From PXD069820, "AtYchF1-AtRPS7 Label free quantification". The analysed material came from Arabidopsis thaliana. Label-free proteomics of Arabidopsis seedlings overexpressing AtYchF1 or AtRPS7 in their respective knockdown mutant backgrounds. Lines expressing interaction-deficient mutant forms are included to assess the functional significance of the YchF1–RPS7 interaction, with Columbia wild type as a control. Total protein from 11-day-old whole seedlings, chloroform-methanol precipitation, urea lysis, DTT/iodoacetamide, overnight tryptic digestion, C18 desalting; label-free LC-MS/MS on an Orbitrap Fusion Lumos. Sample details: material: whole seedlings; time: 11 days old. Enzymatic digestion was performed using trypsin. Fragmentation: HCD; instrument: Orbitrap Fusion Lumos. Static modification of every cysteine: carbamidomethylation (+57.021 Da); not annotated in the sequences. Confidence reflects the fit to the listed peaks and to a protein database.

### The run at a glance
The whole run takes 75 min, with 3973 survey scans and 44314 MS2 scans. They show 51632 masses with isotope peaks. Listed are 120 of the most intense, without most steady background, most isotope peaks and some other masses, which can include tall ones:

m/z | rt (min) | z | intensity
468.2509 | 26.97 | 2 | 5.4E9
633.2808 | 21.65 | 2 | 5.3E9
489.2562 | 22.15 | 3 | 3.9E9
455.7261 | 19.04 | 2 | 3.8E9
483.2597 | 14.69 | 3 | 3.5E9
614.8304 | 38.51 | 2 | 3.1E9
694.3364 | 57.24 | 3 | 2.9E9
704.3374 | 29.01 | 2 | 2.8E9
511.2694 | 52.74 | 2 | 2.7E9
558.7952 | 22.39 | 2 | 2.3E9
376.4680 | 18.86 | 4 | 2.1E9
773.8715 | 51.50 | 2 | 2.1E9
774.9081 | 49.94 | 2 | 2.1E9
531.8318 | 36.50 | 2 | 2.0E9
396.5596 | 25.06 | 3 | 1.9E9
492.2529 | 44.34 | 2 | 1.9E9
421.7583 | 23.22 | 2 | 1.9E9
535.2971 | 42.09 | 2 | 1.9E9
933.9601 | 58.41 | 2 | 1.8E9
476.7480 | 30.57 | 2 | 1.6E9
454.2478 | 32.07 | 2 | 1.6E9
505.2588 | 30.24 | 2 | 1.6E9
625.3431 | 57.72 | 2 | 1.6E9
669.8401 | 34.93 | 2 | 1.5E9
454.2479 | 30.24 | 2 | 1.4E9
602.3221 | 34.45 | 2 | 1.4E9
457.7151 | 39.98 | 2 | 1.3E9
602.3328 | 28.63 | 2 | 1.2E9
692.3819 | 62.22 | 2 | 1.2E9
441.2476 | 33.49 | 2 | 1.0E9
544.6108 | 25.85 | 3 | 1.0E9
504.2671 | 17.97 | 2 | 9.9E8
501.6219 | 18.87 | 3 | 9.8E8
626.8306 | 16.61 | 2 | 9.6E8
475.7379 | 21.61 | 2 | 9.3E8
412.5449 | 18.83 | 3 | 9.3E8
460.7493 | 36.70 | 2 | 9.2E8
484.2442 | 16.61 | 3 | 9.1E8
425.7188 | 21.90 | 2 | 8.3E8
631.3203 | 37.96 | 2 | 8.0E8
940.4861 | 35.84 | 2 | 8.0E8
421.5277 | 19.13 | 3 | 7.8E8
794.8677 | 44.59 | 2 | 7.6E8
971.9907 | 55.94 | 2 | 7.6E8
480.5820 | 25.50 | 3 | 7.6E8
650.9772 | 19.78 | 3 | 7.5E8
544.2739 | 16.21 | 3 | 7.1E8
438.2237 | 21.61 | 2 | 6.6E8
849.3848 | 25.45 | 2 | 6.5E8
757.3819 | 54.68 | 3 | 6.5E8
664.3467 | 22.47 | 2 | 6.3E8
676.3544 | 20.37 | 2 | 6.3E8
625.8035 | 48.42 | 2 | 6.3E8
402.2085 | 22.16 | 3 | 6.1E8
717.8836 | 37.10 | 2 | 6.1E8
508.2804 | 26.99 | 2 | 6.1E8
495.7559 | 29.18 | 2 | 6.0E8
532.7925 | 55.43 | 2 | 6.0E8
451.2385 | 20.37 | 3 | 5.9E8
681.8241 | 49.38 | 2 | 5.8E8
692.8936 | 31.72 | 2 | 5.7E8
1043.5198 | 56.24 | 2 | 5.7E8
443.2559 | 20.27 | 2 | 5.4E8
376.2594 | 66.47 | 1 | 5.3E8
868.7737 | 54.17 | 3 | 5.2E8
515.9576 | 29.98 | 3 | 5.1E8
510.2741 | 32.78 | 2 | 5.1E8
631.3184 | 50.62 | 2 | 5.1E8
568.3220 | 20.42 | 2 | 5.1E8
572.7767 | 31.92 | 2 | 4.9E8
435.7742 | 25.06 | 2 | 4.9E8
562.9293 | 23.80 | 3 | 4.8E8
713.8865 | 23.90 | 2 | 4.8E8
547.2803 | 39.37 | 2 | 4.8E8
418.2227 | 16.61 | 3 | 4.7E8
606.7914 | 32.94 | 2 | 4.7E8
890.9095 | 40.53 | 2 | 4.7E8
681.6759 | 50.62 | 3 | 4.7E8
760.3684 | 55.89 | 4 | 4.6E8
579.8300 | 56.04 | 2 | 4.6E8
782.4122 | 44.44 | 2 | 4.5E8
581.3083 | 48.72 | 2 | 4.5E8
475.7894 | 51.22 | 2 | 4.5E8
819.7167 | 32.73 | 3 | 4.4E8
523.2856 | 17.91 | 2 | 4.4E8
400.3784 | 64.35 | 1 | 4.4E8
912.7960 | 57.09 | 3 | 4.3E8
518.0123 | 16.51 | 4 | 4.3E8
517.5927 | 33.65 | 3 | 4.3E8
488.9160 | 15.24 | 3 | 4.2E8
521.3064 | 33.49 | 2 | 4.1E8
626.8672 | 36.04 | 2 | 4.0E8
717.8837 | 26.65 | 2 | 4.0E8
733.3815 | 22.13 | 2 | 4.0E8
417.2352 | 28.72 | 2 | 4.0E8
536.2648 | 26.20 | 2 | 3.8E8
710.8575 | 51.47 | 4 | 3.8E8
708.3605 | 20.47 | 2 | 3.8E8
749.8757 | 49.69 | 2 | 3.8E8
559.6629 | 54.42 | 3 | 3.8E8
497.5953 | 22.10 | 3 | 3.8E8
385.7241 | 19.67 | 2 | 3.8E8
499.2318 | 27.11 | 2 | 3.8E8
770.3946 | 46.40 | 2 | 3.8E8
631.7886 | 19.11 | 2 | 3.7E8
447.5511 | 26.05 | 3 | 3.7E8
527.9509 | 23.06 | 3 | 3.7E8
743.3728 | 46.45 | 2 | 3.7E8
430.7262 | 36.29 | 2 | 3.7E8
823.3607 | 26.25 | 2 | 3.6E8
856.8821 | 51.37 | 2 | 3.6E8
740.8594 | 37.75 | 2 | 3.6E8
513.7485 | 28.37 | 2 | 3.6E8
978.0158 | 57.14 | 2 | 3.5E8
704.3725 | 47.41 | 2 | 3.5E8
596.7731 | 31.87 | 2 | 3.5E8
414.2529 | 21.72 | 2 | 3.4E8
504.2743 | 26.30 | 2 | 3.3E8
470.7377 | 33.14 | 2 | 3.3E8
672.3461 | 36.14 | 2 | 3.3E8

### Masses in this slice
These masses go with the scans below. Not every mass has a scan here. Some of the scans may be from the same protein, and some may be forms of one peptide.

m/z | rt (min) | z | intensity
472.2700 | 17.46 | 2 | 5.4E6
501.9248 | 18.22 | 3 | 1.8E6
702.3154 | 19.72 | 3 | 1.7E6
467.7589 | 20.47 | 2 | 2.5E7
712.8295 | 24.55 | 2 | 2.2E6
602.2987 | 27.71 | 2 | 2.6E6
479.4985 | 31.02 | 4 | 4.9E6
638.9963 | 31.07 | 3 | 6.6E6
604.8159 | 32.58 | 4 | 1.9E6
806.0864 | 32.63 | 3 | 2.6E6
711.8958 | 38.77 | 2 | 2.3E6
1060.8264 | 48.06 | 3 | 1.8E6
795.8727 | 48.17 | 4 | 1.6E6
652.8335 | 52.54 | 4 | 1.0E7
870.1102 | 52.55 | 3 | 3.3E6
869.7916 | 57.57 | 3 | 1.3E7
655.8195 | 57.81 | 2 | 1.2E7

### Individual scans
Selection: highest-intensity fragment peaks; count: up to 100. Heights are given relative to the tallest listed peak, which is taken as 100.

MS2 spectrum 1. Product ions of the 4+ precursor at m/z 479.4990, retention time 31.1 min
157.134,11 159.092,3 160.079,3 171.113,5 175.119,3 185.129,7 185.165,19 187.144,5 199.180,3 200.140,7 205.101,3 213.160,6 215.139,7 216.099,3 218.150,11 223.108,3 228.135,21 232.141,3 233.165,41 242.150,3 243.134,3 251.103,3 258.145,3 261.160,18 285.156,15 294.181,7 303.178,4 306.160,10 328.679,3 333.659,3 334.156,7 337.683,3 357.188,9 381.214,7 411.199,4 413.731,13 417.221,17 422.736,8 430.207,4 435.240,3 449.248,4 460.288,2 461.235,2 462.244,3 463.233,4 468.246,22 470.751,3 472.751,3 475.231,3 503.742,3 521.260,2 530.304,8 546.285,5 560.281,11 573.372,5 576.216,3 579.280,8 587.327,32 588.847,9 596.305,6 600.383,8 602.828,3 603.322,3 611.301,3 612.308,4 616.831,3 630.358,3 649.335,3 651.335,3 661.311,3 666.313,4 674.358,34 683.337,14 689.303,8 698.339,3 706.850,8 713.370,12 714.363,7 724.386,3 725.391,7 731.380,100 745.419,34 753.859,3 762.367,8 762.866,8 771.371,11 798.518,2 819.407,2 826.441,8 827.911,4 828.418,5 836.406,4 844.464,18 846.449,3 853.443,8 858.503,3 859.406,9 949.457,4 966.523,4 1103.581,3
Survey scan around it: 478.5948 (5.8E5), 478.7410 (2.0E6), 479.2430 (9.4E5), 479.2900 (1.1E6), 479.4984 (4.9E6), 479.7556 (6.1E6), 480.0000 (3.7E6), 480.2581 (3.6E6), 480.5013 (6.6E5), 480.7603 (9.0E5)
Candidate sequences:
1) IFLEDGHHIGISQSYAK (confidence 0.99)
Interpreted peaks: a2 (233.17), y4 (468.25), b2 (261.16), y6 (683.34), y2 (218.15), b10 2+ (560.28), y14 2+ (771.37), y5-NH3 (579.28), y14-NH3 2+ (762.87), y13 2+ (706.85), y8 (853.44), y14-H2O 2+ (762.37), y3 (381.21), y2-H2O (200.14), y5 (596.31), y15 2+ 13C (828.42), y11-NH3 2+ (612.31), y6-NH3 (666.31), b8 (949.46), y15 2+ (827.91), y9 (966.52), y13-NH3 2+ (698.34), y10 (1103.58), internal-GIS (258.15), y6-NH3 2+ (333.66), b12-H2O 2+ (651.34), b8 2+ (475.23), y12 2+ (649.34), b11 2+ (616.83), y15-NH3 2+ (819.41)

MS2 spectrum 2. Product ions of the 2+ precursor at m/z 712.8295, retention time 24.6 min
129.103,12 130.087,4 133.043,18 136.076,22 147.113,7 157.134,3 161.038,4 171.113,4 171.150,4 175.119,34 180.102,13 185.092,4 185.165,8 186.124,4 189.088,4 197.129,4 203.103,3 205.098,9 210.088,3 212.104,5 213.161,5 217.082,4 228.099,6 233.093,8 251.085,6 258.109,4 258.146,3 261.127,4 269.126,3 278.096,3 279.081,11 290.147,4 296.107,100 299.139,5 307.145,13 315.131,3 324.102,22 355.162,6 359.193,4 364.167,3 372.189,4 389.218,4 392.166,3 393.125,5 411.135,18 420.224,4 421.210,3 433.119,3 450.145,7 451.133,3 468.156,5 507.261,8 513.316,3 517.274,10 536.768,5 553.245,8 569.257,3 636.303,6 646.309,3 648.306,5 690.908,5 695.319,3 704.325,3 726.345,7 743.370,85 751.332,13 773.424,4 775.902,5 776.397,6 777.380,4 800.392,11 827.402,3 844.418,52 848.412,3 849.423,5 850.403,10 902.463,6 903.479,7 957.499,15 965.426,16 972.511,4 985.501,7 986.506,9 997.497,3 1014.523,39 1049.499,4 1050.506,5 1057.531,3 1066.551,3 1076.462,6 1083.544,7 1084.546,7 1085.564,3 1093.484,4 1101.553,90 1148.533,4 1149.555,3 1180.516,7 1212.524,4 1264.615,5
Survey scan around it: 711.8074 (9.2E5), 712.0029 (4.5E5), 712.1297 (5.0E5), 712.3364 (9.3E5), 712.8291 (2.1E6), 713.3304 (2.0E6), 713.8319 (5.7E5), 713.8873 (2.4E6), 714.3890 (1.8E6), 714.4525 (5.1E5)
Candidate sequences:
1) CYSGLTPEQVDR (confidence 0.99)
Interpreted peaks: a2 (296.11), y10 (1101.55), y6 (743.37), y7 (844.42), y9 (1014.52), y1 (175.12), immonium Y (136.08), b2 (324.10), b3 (411.14), a1 (133.04), y8 (957.50), y4 (517.27), y10-H2O 13C (1084.55), y10-H2O (1083.54), b4-H2O (450.15), y6-NH3 (726.35), internal-PEQ (355.16), y11 (1264.62), b4 (468.16), b3-H2O (393.13), internal-SGLT (359.19), internal-EQ (258.11), y3 (389.22), y2 (290.15), internal-GL (171.11), y6 2+ (372.19), y9-NH3 (997.50), internal-SGL (258.15), internal-PEQVD (569.26), internal-YSGL (421.21)

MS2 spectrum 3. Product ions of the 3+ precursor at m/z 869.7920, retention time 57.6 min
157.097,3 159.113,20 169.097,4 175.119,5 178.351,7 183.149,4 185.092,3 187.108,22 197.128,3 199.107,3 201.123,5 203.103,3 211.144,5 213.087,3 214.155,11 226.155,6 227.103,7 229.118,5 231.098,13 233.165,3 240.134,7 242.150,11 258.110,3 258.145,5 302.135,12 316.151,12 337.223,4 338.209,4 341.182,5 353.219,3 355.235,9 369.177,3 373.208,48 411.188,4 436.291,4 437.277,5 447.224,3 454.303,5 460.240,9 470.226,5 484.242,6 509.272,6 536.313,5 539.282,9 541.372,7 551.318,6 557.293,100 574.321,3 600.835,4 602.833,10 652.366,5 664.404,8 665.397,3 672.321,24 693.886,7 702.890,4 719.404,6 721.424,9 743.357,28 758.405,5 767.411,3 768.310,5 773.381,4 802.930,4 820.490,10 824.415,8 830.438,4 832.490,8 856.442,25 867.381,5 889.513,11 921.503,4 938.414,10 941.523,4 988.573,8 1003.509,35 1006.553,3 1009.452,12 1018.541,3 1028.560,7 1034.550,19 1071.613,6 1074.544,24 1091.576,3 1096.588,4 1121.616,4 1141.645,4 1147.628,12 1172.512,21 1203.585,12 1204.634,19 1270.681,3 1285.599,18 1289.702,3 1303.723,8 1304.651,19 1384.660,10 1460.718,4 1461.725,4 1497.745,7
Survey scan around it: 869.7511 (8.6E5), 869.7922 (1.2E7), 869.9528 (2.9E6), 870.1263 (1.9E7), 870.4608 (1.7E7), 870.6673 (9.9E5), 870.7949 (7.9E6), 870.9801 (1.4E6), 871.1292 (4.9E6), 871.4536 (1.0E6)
Candidate sequences:
1) SVEPAPKDPILGVTEAFLADPSPEK (confidence 0.99)
Interpreted peaks: y5 (557.29), y3 (373.21), y9 (1003.51), y7 (743.36), y8 (856.44), y6 (672.32), y10 (1074.54), b2 (187.11), a2 (159.11), b10 (1034.55), internal-TE (231.10), internal-TEA (302.14), b3 (316.15), b11 (1147.63), y11 (1203.59), b12 2+ (602.83), y4 (460.24), y5-H2O (539.28), internal-PKDPIL (664.40), b8 (824.42), b13 (1303.72), internal-EP (227.10), b14-H2O 2+ (693.89), internal-PK (226.16), internal-PKDPI (551.32), internal-PAPKD (509.27), b5 (484.24), internal-VT (201.12), y2-H2O (258.15), b13 2+ (652.37), b15-H2O 2+ (758.41), internal-PI (211.14), internal-PKD (341.18), internal-VE (229.12), y14 13C (1461.73), internal-PSPE (411.19), y14 (1460.72), b14 2+ (702.89), b16 2+ (802.93), b2-H2O (169.10), internal-PI-CO (183.15), internal-DP (213.09), b15 2+ (767.41), a10 (1006.55), internal-GV (157.10), internal-TE-CO (203.10), internal-EP-CO (199.11), b11 2+ (574.32), internal-PS (185.09), internal-FLAD (447.22)

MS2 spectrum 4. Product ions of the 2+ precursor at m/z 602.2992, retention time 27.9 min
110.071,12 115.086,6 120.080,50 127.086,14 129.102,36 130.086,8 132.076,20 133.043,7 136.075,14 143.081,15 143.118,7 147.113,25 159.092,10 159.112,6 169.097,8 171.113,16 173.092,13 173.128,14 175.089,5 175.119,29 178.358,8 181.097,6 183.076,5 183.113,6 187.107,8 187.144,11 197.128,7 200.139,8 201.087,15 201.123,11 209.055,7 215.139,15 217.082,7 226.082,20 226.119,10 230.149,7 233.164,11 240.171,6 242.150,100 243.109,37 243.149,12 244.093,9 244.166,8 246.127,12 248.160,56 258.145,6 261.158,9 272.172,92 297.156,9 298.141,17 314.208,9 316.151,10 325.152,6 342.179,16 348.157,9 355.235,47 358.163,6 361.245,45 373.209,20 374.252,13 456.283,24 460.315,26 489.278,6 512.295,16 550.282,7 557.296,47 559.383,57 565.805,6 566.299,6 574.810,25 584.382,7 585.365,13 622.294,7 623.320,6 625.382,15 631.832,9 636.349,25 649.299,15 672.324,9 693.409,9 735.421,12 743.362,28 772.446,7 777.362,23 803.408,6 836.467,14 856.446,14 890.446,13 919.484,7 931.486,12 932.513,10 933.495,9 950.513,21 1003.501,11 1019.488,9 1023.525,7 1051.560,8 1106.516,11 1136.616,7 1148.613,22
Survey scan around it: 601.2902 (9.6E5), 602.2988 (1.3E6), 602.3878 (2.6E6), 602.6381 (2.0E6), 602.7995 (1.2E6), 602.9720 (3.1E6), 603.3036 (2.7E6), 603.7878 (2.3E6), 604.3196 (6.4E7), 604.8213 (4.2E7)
Relative to scan 3, the neutral mass is about 1403.77 Da lighter. The peaks in common include that scan's y3, y5, y6, y7 and y8.
Candidate sequences:
1) EAFLADPSPEK (confidence 0.95)
Interpreted peaks: immonium F (120.08), y5 (557.30), y1-H2O (129.10), y7 (743.36), y1 (147.11), y3 (373.21), b2 (201.09), y8 (856.45), a2 (173.09), y6 (672.32), b3 (348.16), y1-NH3 (130.09), y2-H2O (258.15), b2-H2O (183.08)

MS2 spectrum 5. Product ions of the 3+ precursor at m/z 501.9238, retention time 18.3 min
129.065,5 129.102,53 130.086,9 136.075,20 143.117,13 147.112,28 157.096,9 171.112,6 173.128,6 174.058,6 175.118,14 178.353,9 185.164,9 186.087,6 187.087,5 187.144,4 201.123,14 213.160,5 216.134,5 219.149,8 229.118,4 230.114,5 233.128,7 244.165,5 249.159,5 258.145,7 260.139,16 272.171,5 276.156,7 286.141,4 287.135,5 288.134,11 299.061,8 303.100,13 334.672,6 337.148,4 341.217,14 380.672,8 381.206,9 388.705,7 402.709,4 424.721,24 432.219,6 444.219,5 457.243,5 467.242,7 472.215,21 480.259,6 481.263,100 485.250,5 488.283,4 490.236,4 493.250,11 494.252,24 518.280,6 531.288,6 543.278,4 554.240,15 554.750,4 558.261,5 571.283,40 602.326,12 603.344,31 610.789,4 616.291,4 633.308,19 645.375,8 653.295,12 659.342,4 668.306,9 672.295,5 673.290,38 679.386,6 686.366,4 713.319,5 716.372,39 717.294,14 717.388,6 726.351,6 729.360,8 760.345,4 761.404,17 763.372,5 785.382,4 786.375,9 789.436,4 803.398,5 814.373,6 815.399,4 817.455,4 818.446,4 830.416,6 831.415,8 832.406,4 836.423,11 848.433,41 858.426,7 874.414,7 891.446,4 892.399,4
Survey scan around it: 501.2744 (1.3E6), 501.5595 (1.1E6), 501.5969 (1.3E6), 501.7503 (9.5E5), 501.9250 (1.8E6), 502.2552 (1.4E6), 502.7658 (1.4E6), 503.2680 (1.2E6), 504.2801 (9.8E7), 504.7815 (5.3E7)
Candidate sequences:
1) ARDEVPYANGNGLK (confidence 0.99)
Interpreted peaks: y1-H2O (129.10), b5 (571.28), y1 (147.11), b4 (472.22), immonium Y (136.08), y6 (602.33), y8 (836.42), y1-NH3 (130.09), y9 2+ (467.24), b7-NH3 (814.37), b6 2+ (334.67), a4 (444.22), y4 2+ (216.13), y5 (488.28)

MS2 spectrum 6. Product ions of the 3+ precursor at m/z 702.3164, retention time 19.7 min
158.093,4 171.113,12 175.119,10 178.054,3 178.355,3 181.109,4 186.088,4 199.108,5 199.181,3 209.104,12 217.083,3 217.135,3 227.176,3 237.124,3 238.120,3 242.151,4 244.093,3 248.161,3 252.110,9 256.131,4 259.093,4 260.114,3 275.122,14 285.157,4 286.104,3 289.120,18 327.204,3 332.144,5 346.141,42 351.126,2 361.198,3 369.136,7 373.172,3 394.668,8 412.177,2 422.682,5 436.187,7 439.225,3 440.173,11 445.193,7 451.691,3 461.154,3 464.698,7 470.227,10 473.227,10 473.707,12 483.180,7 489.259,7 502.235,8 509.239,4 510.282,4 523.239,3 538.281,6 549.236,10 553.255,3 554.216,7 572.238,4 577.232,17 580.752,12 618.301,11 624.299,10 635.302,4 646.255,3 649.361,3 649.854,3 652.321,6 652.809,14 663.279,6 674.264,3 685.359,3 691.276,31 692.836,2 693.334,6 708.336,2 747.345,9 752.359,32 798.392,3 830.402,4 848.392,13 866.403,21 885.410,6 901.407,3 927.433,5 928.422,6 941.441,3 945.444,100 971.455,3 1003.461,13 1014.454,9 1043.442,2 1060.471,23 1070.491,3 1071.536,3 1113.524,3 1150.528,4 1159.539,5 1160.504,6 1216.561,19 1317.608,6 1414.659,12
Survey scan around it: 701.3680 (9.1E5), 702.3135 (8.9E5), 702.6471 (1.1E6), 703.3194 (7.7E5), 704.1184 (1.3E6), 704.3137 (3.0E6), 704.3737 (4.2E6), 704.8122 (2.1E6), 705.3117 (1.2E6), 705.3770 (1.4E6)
Candidate sequences:
1) HACAHNPTGVDPTEEQWR (confidence 0.99)
Interpreted peaks: y7 (945.44), b6 2+ (346.14), b6 (691.28), y8 (1060.47), y10 (1216.56), b5 2+ (289.12), b5 (577.23), y6 (848.39), internal-PT-CO (171.11), y12 (1414.66), b9 2+ (473.71), b2 (209.10), b11 2+ (580.75), b4 (440.17), y4 (618.30), y1 (175.12), a5 (549.24), y7 2+ (473.23), internal-PTGVD (470.23), y5 (747.35), internal-HN (252.11), b7 2+ (394.67), b9-H2O 2+ (464.70), b8-H2O 2+ (436.19), b8 2+ (445.19), y3 (489.26), b3 (369.14), internal-CAHN (483.18), y11 (1317.61), y7-NH3 (928.42), a6 (663.28), b11 (1160.50), y9 (1159.54), y7-H2O (927.43), internal-PT (199.11), internal-PTG (256.13), y1-NH3 (158.09), internal-EE (259.09), b11-NH3 2+ (572.24), a2 (181.11), internal-PTG-H2O (238.12), b10 2+ (523.24), y2 (361.20), internal-TGVD (373.17), a4 (412.18), b3-H2O (351.13), y8-NH3 (1043.44)

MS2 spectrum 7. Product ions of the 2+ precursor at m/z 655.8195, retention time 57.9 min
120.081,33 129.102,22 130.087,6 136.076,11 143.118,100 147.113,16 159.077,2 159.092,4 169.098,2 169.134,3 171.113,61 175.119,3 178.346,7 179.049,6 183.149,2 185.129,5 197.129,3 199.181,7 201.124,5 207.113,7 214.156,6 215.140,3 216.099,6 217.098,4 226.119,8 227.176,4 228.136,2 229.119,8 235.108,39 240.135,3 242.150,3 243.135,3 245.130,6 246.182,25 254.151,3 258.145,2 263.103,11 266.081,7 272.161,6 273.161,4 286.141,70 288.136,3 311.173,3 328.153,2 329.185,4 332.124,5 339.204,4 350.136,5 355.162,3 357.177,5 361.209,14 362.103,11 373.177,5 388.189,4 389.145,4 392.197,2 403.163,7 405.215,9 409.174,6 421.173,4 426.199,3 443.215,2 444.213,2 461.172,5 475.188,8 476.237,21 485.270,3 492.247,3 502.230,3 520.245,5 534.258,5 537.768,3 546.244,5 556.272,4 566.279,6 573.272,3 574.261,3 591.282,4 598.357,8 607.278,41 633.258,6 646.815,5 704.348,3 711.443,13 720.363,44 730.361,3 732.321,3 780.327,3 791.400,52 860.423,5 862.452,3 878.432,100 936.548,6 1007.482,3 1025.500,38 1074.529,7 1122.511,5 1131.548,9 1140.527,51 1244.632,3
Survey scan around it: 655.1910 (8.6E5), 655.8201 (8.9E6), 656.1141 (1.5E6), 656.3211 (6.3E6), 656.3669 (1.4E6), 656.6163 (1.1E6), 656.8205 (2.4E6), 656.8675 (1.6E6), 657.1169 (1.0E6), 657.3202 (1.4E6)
Candidate sequences:
1) GLDFSALMDDVK (confidence 0.99)
Interpreted peaks: y8 (878.43), a2 (143.12), b3 (286.14), b2 (171.11), y7 (791.40), y10 (1140.53), y6 (720.36), y5 (607.28), internal-FS (235.11), y9 (1025.50), immonium F (120.08), y2 (246.18), y1-H2O (129.10), y4 (476.24), y1 (147.11), y3 (361.21), internal-DF (263.10), internal-MDD (362.10), internal-LD (229.12), internal-LMDD (475.19), internal-FS-CO (207.11), y1-NH3 (130.09), internal-SAL (272.16), internal-LM (245.13), internal-DFS (350.14), internal-DFS-H2O (332.12), y8-H2O (860.42), p-H2O 2+ (646.82), y10-H2O (1122.51), b5 (520.25), internal-AL (185.13), internal-LD-CO (201.12), internal-MDDV (461.17), internal-FS-H2O (217.10), internal-DFSA (421.17), b6 (591.28), b5-H2O (502.23), y9-H2O (1007.48), b6-H2O (573.27), a5 (492.25), internal-SAL-H2O (254.15), a3 (258.15), internal-SA (159.08)
Looks chimeric with: KLQDILPQIISQLGPDNMDNLKK (4+, m/z 656.11): b4 (485.27), b5 (598.36), b6 (711.44), y7 (862.45), b8 (936.55), y9 (1074.53), y10 (1131.55), y11 (1244.63)

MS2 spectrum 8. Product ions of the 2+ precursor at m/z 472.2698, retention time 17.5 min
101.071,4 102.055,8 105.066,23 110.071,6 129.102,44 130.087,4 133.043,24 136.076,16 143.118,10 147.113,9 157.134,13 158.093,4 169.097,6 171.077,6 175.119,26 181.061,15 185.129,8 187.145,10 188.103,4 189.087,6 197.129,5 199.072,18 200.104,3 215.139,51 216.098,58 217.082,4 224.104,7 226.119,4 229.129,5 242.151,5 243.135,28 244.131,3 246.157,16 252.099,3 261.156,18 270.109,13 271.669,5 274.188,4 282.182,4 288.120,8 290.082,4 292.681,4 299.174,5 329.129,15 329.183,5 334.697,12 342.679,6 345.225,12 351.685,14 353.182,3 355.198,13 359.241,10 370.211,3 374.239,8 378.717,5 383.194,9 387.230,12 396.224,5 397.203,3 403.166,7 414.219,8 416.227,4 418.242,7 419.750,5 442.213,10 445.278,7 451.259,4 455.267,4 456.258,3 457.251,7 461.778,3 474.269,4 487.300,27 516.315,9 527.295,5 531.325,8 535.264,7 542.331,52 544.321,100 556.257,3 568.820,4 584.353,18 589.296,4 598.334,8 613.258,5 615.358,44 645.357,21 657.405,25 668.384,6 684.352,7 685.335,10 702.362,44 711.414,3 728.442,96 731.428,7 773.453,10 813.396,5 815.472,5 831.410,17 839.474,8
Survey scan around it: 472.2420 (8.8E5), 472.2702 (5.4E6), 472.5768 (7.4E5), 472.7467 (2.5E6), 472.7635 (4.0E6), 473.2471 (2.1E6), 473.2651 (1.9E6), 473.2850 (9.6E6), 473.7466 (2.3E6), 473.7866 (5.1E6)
Candidate sequences:
1) SQLQQLAR (confidence 0.99)
Interpreted peaks: y6 (728.44), b2 (216.10), y5 (615.36), y4 (487.30), y1 (175.12), b2-NH3 (199.07), y2 (246.16), y3 (359.24), y5-NH3 (598.33), y7-NH3 (839.47), b3 (329.18), y2-NH3 (229.13), y1-NH3 (158.09), immonium Q (101.07), a2 (188.10), internal-QLQ (370.21), y6-NH3 (711.41)

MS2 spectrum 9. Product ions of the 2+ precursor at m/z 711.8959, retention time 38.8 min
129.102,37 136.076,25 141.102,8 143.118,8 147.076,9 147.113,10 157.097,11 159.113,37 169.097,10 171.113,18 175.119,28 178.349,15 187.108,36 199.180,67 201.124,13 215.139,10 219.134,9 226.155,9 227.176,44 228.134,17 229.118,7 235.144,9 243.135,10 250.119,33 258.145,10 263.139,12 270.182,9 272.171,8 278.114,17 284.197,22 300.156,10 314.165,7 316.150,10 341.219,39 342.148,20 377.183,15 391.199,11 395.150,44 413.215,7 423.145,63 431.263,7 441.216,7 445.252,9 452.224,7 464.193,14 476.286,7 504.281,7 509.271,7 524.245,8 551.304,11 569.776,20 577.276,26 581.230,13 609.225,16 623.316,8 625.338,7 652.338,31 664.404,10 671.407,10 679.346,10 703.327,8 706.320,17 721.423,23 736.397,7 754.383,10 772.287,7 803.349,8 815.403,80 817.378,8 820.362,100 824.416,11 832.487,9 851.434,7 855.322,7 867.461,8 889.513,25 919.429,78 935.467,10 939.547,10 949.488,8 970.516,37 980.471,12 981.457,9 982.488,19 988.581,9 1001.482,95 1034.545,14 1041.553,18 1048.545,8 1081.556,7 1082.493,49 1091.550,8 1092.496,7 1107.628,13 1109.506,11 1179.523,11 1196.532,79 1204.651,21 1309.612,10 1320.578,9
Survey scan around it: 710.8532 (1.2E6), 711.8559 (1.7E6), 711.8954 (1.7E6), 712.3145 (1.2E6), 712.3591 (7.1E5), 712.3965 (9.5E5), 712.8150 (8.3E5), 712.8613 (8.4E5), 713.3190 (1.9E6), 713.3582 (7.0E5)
Relative to scan 3, the neutral mass is about 1184.58 Da lighter. The peaks in common include scan 3's b2, b3, b8 and b10.
Candidate sequences:
1) SVEPAPKDPILGVT (confidence 0.60)
2) something unlisted (confidence 0.40)
Interpreted peaks: a2 (159.11), b2 (187.11), b12 (1204.65), b10 (1034.55), y11 (1107.63), y2-H2O (201.12), b8 (824.42), b2-H2O (169.10), y3-H2O (258.15), b3 (316.15), y9 (939.55), y2 (219.13), b10-NH3 2+ (509.27), b9-H2O 2+ (452.22)

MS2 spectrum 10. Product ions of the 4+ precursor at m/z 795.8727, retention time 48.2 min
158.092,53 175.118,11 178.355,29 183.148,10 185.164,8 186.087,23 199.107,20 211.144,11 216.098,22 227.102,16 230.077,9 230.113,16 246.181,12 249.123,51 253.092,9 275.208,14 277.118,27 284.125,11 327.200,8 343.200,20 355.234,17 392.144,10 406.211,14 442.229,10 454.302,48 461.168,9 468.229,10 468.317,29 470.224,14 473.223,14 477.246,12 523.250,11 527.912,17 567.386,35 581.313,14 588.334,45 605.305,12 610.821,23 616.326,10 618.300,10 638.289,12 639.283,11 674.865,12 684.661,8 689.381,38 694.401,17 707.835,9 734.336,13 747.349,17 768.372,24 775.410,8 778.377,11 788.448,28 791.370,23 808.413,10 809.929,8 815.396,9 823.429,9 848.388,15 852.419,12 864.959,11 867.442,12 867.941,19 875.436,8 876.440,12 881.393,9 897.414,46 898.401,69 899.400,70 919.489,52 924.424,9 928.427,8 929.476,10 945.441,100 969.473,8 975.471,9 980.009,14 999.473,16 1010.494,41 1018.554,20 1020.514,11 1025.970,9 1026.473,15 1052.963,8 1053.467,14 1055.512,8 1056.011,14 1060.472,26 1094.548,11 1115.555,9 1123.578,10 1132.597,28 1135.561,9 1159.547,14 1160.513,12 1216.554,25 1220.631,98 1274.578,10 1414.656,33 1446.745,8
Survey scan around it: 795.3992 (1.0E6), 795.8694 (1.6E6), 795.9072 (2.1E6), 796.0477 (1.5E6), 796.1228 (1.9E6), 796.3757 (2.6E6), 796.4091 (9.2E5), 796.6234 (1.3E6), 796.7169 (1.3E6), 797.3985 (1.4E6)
Against scan 6, the neutral mass is about 1075.53 Da heavier. The peaks in common include that scan's y5, y6, y7, y7 2+, y8, y9, y10 and y12.
Candidate sequences:
1) NAPEGSFFLLHACAHNPTGVDPTEEQWR (confidence 0.90)
Interpreted peaks: y7 (945.44), a2 (158.09), y12 (1414.66), y8 (1060.47), y10 (1216.55), b2 (186.09), p-H2O 4+ (791.37), y5 (747.35), y6 (848.39), y18 2+ 13C (1053.47), y7 2+ (473.22), y9 (1159.55), internal-PTGVD (470.22), internal-PEG (284.13), y1 (175.12), b22 3+ (778.38), y4 (618.30), y12 2+ (707.84), y7-NH3 (928.43), y18 2+ (1052.96)
Looks chimeric with: FEDNFDATSNLNVMVTPTDKK (3+, m/z 796.05): y2 (275.21), b2 (277.12), b3 (392.14), y5 (588.33), y6 (689.38), y7 (788.45), y8 (919.49), y9 (1018.55), y10 (1132.60)

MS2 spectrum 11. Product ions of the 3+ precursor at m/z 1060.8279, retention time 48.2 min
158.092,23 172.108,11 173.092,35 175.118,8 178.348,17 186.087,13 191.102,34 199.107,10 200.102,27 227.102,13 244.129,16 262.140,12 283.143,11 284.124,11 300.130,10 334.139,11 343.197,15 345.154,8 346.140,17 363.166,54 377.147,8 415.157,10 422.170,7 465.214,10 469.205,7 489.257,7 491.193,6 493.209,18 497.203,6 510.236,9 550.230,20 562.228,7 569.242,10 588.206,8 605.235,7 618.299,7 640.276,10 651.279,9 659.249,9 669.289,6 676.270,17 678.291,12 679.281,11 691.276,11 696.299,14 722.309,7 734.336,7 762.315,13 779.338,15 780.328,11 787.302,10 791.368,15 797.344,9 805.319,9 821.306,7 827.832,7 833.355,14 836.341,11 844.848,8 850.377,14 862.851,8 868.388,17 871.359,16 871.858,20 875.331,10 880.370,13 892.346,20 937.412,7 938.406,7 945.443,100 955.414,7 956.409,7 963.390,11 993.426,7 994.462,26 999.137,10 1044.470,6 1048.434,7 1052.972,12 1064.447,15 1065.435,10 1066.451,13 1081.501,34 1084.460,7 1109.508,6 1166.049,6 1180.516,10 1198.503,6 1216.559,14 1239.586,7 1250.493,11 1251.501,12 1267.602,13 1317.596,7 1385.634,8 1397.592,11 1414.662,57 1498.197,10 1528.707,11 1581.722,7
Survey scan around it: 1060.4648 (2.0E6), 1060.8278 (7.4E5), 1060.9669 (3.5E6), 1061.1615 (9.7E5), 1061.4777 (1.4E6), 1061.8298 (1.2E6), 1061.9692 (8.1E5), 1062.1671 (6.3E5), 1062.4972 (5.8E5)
Same neutral mass as scan 10, at another charge and at about the same time. The peaks in common include that scan's b2, y1, y4, y7, y10, y12 and y18 2+.
Candidate sequences:
1) NAPEGSFFLLHACAHNPTGVDPTEEQWR (confidence 0.99)
Interpreted peaks: y7 (945.44), y12 (1414.66), a2 (158.09), b8-NH3 (833.36), y10 (1216.56), b8 (850.38), b2 (186.09), b12-NH3 (1267.60), y18 2+ (1052.97), internal-PEG (284.12), b3 (283.14), y13 (1528.71), y26 3+ (999.14), y26 2+ (1498.20), y1 (175.12), y21 2+ (1239.59), y3 (489.26), y4 (618.30), y11 (1317.60), b5 (469.21), y19 2+ (1109.51), y20 2+ (1166.05)

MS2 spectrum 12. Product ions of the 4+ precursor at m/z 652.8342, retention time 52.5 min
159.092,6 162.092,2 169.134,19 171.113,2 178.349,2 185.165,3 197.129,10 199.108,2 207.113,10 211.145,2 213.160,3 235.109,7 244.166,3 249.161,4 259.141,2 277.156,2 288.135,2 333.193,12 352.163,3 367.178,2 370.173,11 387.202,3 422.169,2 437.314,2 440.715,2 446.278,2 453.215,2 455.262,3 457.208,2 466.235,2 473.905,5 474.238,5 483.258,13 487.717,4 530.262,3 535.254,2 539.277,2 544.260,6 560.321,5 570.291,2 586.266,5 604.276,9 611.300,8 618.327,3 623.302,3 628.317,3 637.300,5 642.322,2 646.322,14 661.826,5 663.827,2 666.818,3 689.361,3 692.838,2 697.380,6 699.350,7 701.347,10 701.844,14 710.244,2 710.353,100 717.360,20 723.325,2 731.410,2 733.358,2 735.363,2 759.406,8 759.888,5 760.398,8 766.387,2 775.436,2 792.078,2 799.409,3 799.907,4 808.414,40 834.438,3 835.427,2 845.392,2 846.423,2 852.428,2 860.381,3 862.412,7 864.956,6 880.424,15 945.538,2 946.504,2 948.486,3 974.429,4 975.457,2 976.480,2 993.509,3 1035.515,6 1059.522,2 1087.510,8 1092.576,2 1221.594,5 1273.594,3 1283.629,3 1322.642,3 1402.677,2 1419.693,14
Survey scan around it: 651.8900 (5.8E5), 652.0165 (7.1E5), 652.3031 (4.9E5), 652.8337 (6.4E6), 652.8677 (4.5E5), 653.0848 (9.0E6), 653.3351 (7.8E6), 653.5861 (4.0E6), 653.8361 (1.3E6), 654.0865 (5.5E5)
Candidate sequences:
1) FSPGSQIYIPVPTWSNHHNIWK (confidence 0.99)
Interpreted peaks: y11 2+ (710.35), y13 2+ (808.41), b7 (717.36), internal-PV-CO (169.13), b8 (880.42), y11 (1419.69), y11-NH3 2+ (701.84), internal-PGSQIY (646.32), internal-PGSQI (483.26), y2 (333.19), internal-PGSQ (370.17), internal-PV (197.13), y11-H2O 2+ (701.35), a2 (207.11), b6 (604.28), y9 2+ (611.30), b2 (235.11), b7-H2O (699.35), b8-H2O (862.41), immonium W (159.09), y8 (1035.52), y5 (697.38), y14 2+ (864.96), y12 2+ (759.89), y11 3+ 13C (474.24), y9 (1221.59), b6-H2O (586.27), y4 (560.32), y10 2+ (661.83), y11 3+ (473.91), y13-NH3 2+ (799.91), internal-IY-CO (249.16), y6 (834.44), b9 (993.51), y7 (948.49), y10 (1322.64), y13-H2O 2+ (799.41), a7 (689.36), internal-PT (199.11), internal-PT-CO (171.11), internal-PTWSNH (723.33), internal-IY (277.16), internal-TW (288.14), y3 (446.28), a8 (852.43), internal-IP (211.15), y7-NH3 2+ (466.24), y13 3+ (539.28), y20 3+ (792.08), y11-NH3 (1402.68), b9-NH3 (976.48)

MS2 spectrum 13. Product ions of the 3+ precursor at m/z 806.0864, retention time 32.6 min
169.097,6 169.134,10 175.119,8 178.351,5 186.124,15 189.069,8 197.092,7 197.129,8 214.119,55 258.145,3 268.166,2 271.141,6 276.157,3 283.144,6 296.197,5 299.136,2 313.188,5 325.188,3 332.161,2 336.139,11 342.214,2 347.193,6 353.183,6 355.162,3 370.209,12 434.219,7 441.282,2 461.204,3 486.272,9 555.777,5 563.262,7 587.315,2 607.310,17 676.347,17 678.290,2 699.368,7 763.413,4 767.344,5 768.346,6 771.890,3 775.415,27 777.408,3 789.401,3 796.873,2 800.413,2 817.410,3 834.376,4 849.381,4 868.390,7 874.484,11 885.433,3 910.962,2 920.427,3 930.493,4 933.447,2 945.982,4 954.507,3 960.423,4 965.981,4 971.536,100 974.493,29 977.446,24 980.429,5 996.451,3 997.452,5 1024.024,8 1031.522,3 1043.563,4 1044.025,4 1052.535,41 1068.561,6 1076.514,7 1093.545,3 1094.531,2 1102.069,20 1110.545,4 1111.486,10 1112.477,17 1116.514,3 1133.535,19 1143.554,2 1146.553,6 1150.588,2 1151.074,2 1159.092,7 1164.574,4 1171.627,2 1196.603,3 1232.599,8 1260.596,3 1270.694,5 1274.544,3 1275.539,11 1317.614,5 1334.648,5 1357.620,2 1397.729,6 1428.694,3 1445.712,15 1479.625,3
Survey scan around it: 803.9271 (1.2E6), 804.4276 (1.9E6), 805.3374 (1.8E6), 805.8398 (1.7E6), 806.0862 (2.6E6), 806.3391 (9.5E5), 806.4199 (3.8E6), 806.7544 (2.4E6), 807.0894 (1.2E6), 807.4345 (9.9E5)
Candidate sequences:
1) VNVGVGAYRDDNGKPVVLECVR (confidence 0.99)
Interpreted peaks: y8 (971.54), b2 (214.12), y19 2+ (1052.54), y17 2+ (974.49), y6 (775.42), y20 2+ (1102.07), y5 (676.35), a2 (186.12), b14 (1445.71), b4 (370.21), y7 (874.48), internal-PV-CO (169.13), y8 2+ (486.27), internal-PV (197.13), y18 2+ (1024.02), a12 (1232.60), y1 (175.12), y4 (563.26), y3 (434.22), y21 2+ (1159.09), b2-NH3 (197.09), b4-NH3 (353.18), b11 (1146.55), internal-NVG (271.14), b3 (313.19), y11 (1270.69), b13 (1317.61), internal-PVV (296.20), y19-NH3 2+ (1044.03), y17-NH3 2+ (965.98), y16 2+ (945.98), b14-NH3 (1428.69), b15 2+ (771.89), y8-NH3 (954.51), b12 (1260.60), b10 (1031.52), p-NH3 3+ (800.41), a4 (342.21), y21-NH3 2+ (1150.59)
Looks chimeric with: MGFYDQTCPYAEK (2+, m/z 805.34): b2 (189.07), y2 (276.16), b3 (336.14), y3 (347.19), y5 (607.31), y6 (767.34), y7 (868.39), y8 (996.45), y10 (1274.54)

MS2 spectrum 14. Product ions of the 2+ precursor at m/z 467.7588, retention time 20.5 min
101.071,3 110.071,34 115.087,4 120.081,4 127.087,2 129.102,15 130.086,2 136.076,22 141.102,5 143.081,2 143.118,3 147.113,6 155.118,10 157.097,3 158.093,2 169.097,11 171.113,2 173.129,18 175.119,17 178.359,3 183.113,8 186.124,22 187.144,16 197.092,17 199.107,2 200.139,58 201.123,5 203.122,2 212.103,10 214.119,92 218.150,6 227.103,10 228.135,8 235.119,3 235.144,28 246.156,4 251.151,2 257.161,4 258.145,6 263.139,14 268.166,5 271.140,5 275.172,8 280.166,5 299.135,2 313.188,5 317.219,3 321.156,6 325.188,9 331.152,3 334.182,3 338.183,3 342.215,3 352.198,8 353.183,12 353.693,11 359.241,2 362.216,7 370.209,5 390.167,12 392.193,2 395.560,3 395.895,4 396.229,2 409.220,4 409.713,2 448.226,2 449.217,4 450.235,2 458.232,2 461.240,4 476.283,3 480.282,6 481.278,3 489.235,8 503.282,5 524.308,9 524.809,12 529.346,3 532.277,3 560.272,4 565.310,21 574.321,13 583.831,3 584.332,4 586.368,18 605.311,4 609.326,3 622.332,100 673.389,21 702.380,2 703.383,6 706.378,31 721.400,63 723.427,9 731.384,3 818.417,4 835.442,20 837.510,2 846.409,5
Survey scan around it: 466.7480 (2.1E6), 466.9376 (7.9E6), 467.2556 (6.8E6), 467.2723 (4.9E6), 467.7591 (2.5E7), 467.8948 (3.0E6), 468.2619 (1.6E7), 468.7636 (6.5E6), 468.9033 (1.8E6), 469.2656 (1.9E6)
Compared with scan 13, this peptide measures about 1481.73 Da lighter. The peaks in common include that scan's b2, b3, b4 and y1.
Candidate sequences:
1) VNVGVGAYR (confidence 0.99)
Interpreted peaks: y6 (622.33), b2 (214.12), y7 (721.40), immonium Y (136.08), a2 (186.12), y5 (565.31), y8 (835.44), b2-NH3 (197.09), y1 (175.12), internal-VG-CO (129.10), b4-NH3 (353.18), b4-H2O (352.20), y2-NH3 (321.16), internal-NVG (271.14), b3 (313.19), b4 (370.21), y6-NH3 (605.31), y4-NH3 (449.22), y8-NH3 (818.42), y3 (409.22), y2 (338.18), a4 (342.22), internal-VG (157.10), y1-NH3 (158.09), y8-NH3 2+ (409.71), y3-NH3 (392.19)
Looks chimeric with: NIPEYVAK (2+, m/z 467.26): y1 (147.11), y2 (218.15), b2 (228.14), y3 (317.22), b3 (325.19), y4 (480.28), y5 (609.33), y6 (706.38)

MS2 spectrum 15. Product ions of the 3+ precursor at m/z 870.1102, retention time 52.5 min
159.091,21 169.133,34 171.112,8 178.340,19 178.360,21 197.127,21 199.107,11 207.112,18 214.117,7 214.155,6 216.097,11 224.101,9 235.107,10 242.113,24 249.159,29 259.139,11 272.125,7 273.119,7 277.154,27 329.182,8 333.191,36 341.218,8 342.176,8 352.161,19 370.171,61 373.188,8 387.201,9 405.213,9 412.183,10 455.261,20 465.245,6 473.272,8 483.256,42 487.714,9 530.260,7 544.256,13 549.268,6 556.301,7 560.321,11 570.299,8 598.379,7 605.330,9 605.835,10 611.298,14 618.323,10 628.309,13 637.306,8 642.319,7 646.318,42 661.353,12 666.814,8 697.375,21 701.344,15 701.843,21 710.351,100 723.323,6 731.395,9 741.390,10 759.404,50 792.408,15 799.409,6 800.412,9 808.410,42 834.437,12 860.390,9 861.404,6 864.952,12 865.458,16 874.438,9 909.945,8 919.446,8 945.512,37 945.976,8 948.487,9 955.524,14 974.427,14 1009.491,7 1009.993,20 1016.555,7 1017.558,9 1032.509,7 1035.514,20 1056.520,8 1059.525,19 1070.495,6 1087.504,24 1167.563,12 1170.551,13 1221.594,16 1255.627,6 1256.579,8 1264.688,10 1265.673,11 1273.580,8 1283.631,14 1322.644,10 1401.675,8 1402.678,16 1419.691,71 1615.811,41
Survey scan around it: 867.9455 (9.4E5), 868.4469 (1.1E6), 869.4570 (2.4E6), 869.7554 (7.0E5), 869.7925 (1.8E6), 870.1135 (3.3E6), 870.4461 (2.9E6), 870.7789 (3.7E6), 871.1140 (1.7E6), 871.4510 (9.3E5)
The same neutral mass as scan 12, at another charge and at about the same time. Shared peaks include scan 12's y8, y9, y9 2+, y10, y11, y11 2+, y13 2+ and y14 2+.
Candidate sequences:
1) FSPGSQIYIPVPTWSNHHNIWK (confidence 0.99)
Interpreted peaks: y11 2+ (710.35), y11 (1419.69), internal-PGSQ (370.17), y13 2+ (808.41), internal-PGSQIY (646.32), internal-PGSQI (483.26), y13 (1615.81), y2 (333.19), internal-SPG (242.11), y11-NH3 2+ (701.84), immonium W (159.09), y5 (697.38), y8 (1035.51), a2 (207.11), y9 (1221.59), y14 2+ 13C (865.46), y11-NH3 (1402.68), y11-H2O 2+ (701.34), y9 2+ (611.30), y6 (834.44), y14 2+ (864.95), y4 (560.32), y10 (1322.64), b2 (235.11), internal-SPG-H2O (224.10), y7 (948.49), internal-QIY (405.21), y11-H2O (1401.68), internal-YIPV (473.27), internal-SQI (329.18), internal-GSQ (273.12), y13-H2O 2+ (799.41), internal-PTWSNH (723.32)

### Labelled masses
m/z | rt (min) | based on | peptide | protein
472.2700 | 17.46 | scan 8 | SQLQQLAR | ASP1
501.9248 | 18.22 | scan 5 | ARDEVPYANGNGLK | RSZ22A
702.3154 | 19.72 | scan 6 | HACAHNPTGVDPTEEQWR | ASP1
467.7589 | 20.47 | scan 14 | VNVGVGAYR | ASP1
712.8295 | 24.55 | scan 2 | CYSGLTPEQVDR | ASP1
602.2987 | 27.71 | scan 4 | EAFLADPSPEK | ASP1
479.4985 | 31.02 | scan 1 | IFLEDGHHIGISQSYAK | ASP1
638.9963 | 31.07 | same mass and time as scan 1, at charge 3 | IFLEDGHHIGISQSYAK | ASP1
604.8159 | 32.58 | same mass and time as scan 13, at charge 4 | VNVGVGAYRDDNGKPVVLECVR | ASP1
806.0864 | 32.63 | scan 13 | VNVGVGAYRDDNGKPVVLECVR | ASP1
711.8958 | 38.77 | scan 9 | SVEPAPKDPILGVT (uncertain) | ASP1, if the peptide is right
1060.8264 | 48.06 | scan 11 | NAPEGSFFLLHACAHNPTGVDPTEEQWR | ASP1
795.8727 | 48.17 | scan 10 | NAPEGSFFLLHACAHNPTGVDPTEEQWR | ASP1
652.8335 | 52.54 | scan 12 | FSPGSQIYIPVPTWSNHHNIWK | ASP1
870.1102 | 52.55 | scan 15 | FSPGSQIYIPVPTWSNHHNIWK | ASP1
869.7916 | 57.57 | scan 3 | SVEPAPKDPILGVTEAFLADPSPEK | ASP1
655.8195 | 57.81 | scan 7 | GLDFSALMDDVK | ASP1

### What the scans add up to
- Scans 1, 2, 3, 4, 6, 7, 8, 10, 11, 12, 13, 14 and 15: 11 peptides of Aspartate aminotransferase, mitochondrial (ASP1, P46643). These scans cover residues 35-81, 147-168, 186-225, 261-277, 304-311 and 380-391 of its 430 residues. Scan 9 may belong here too.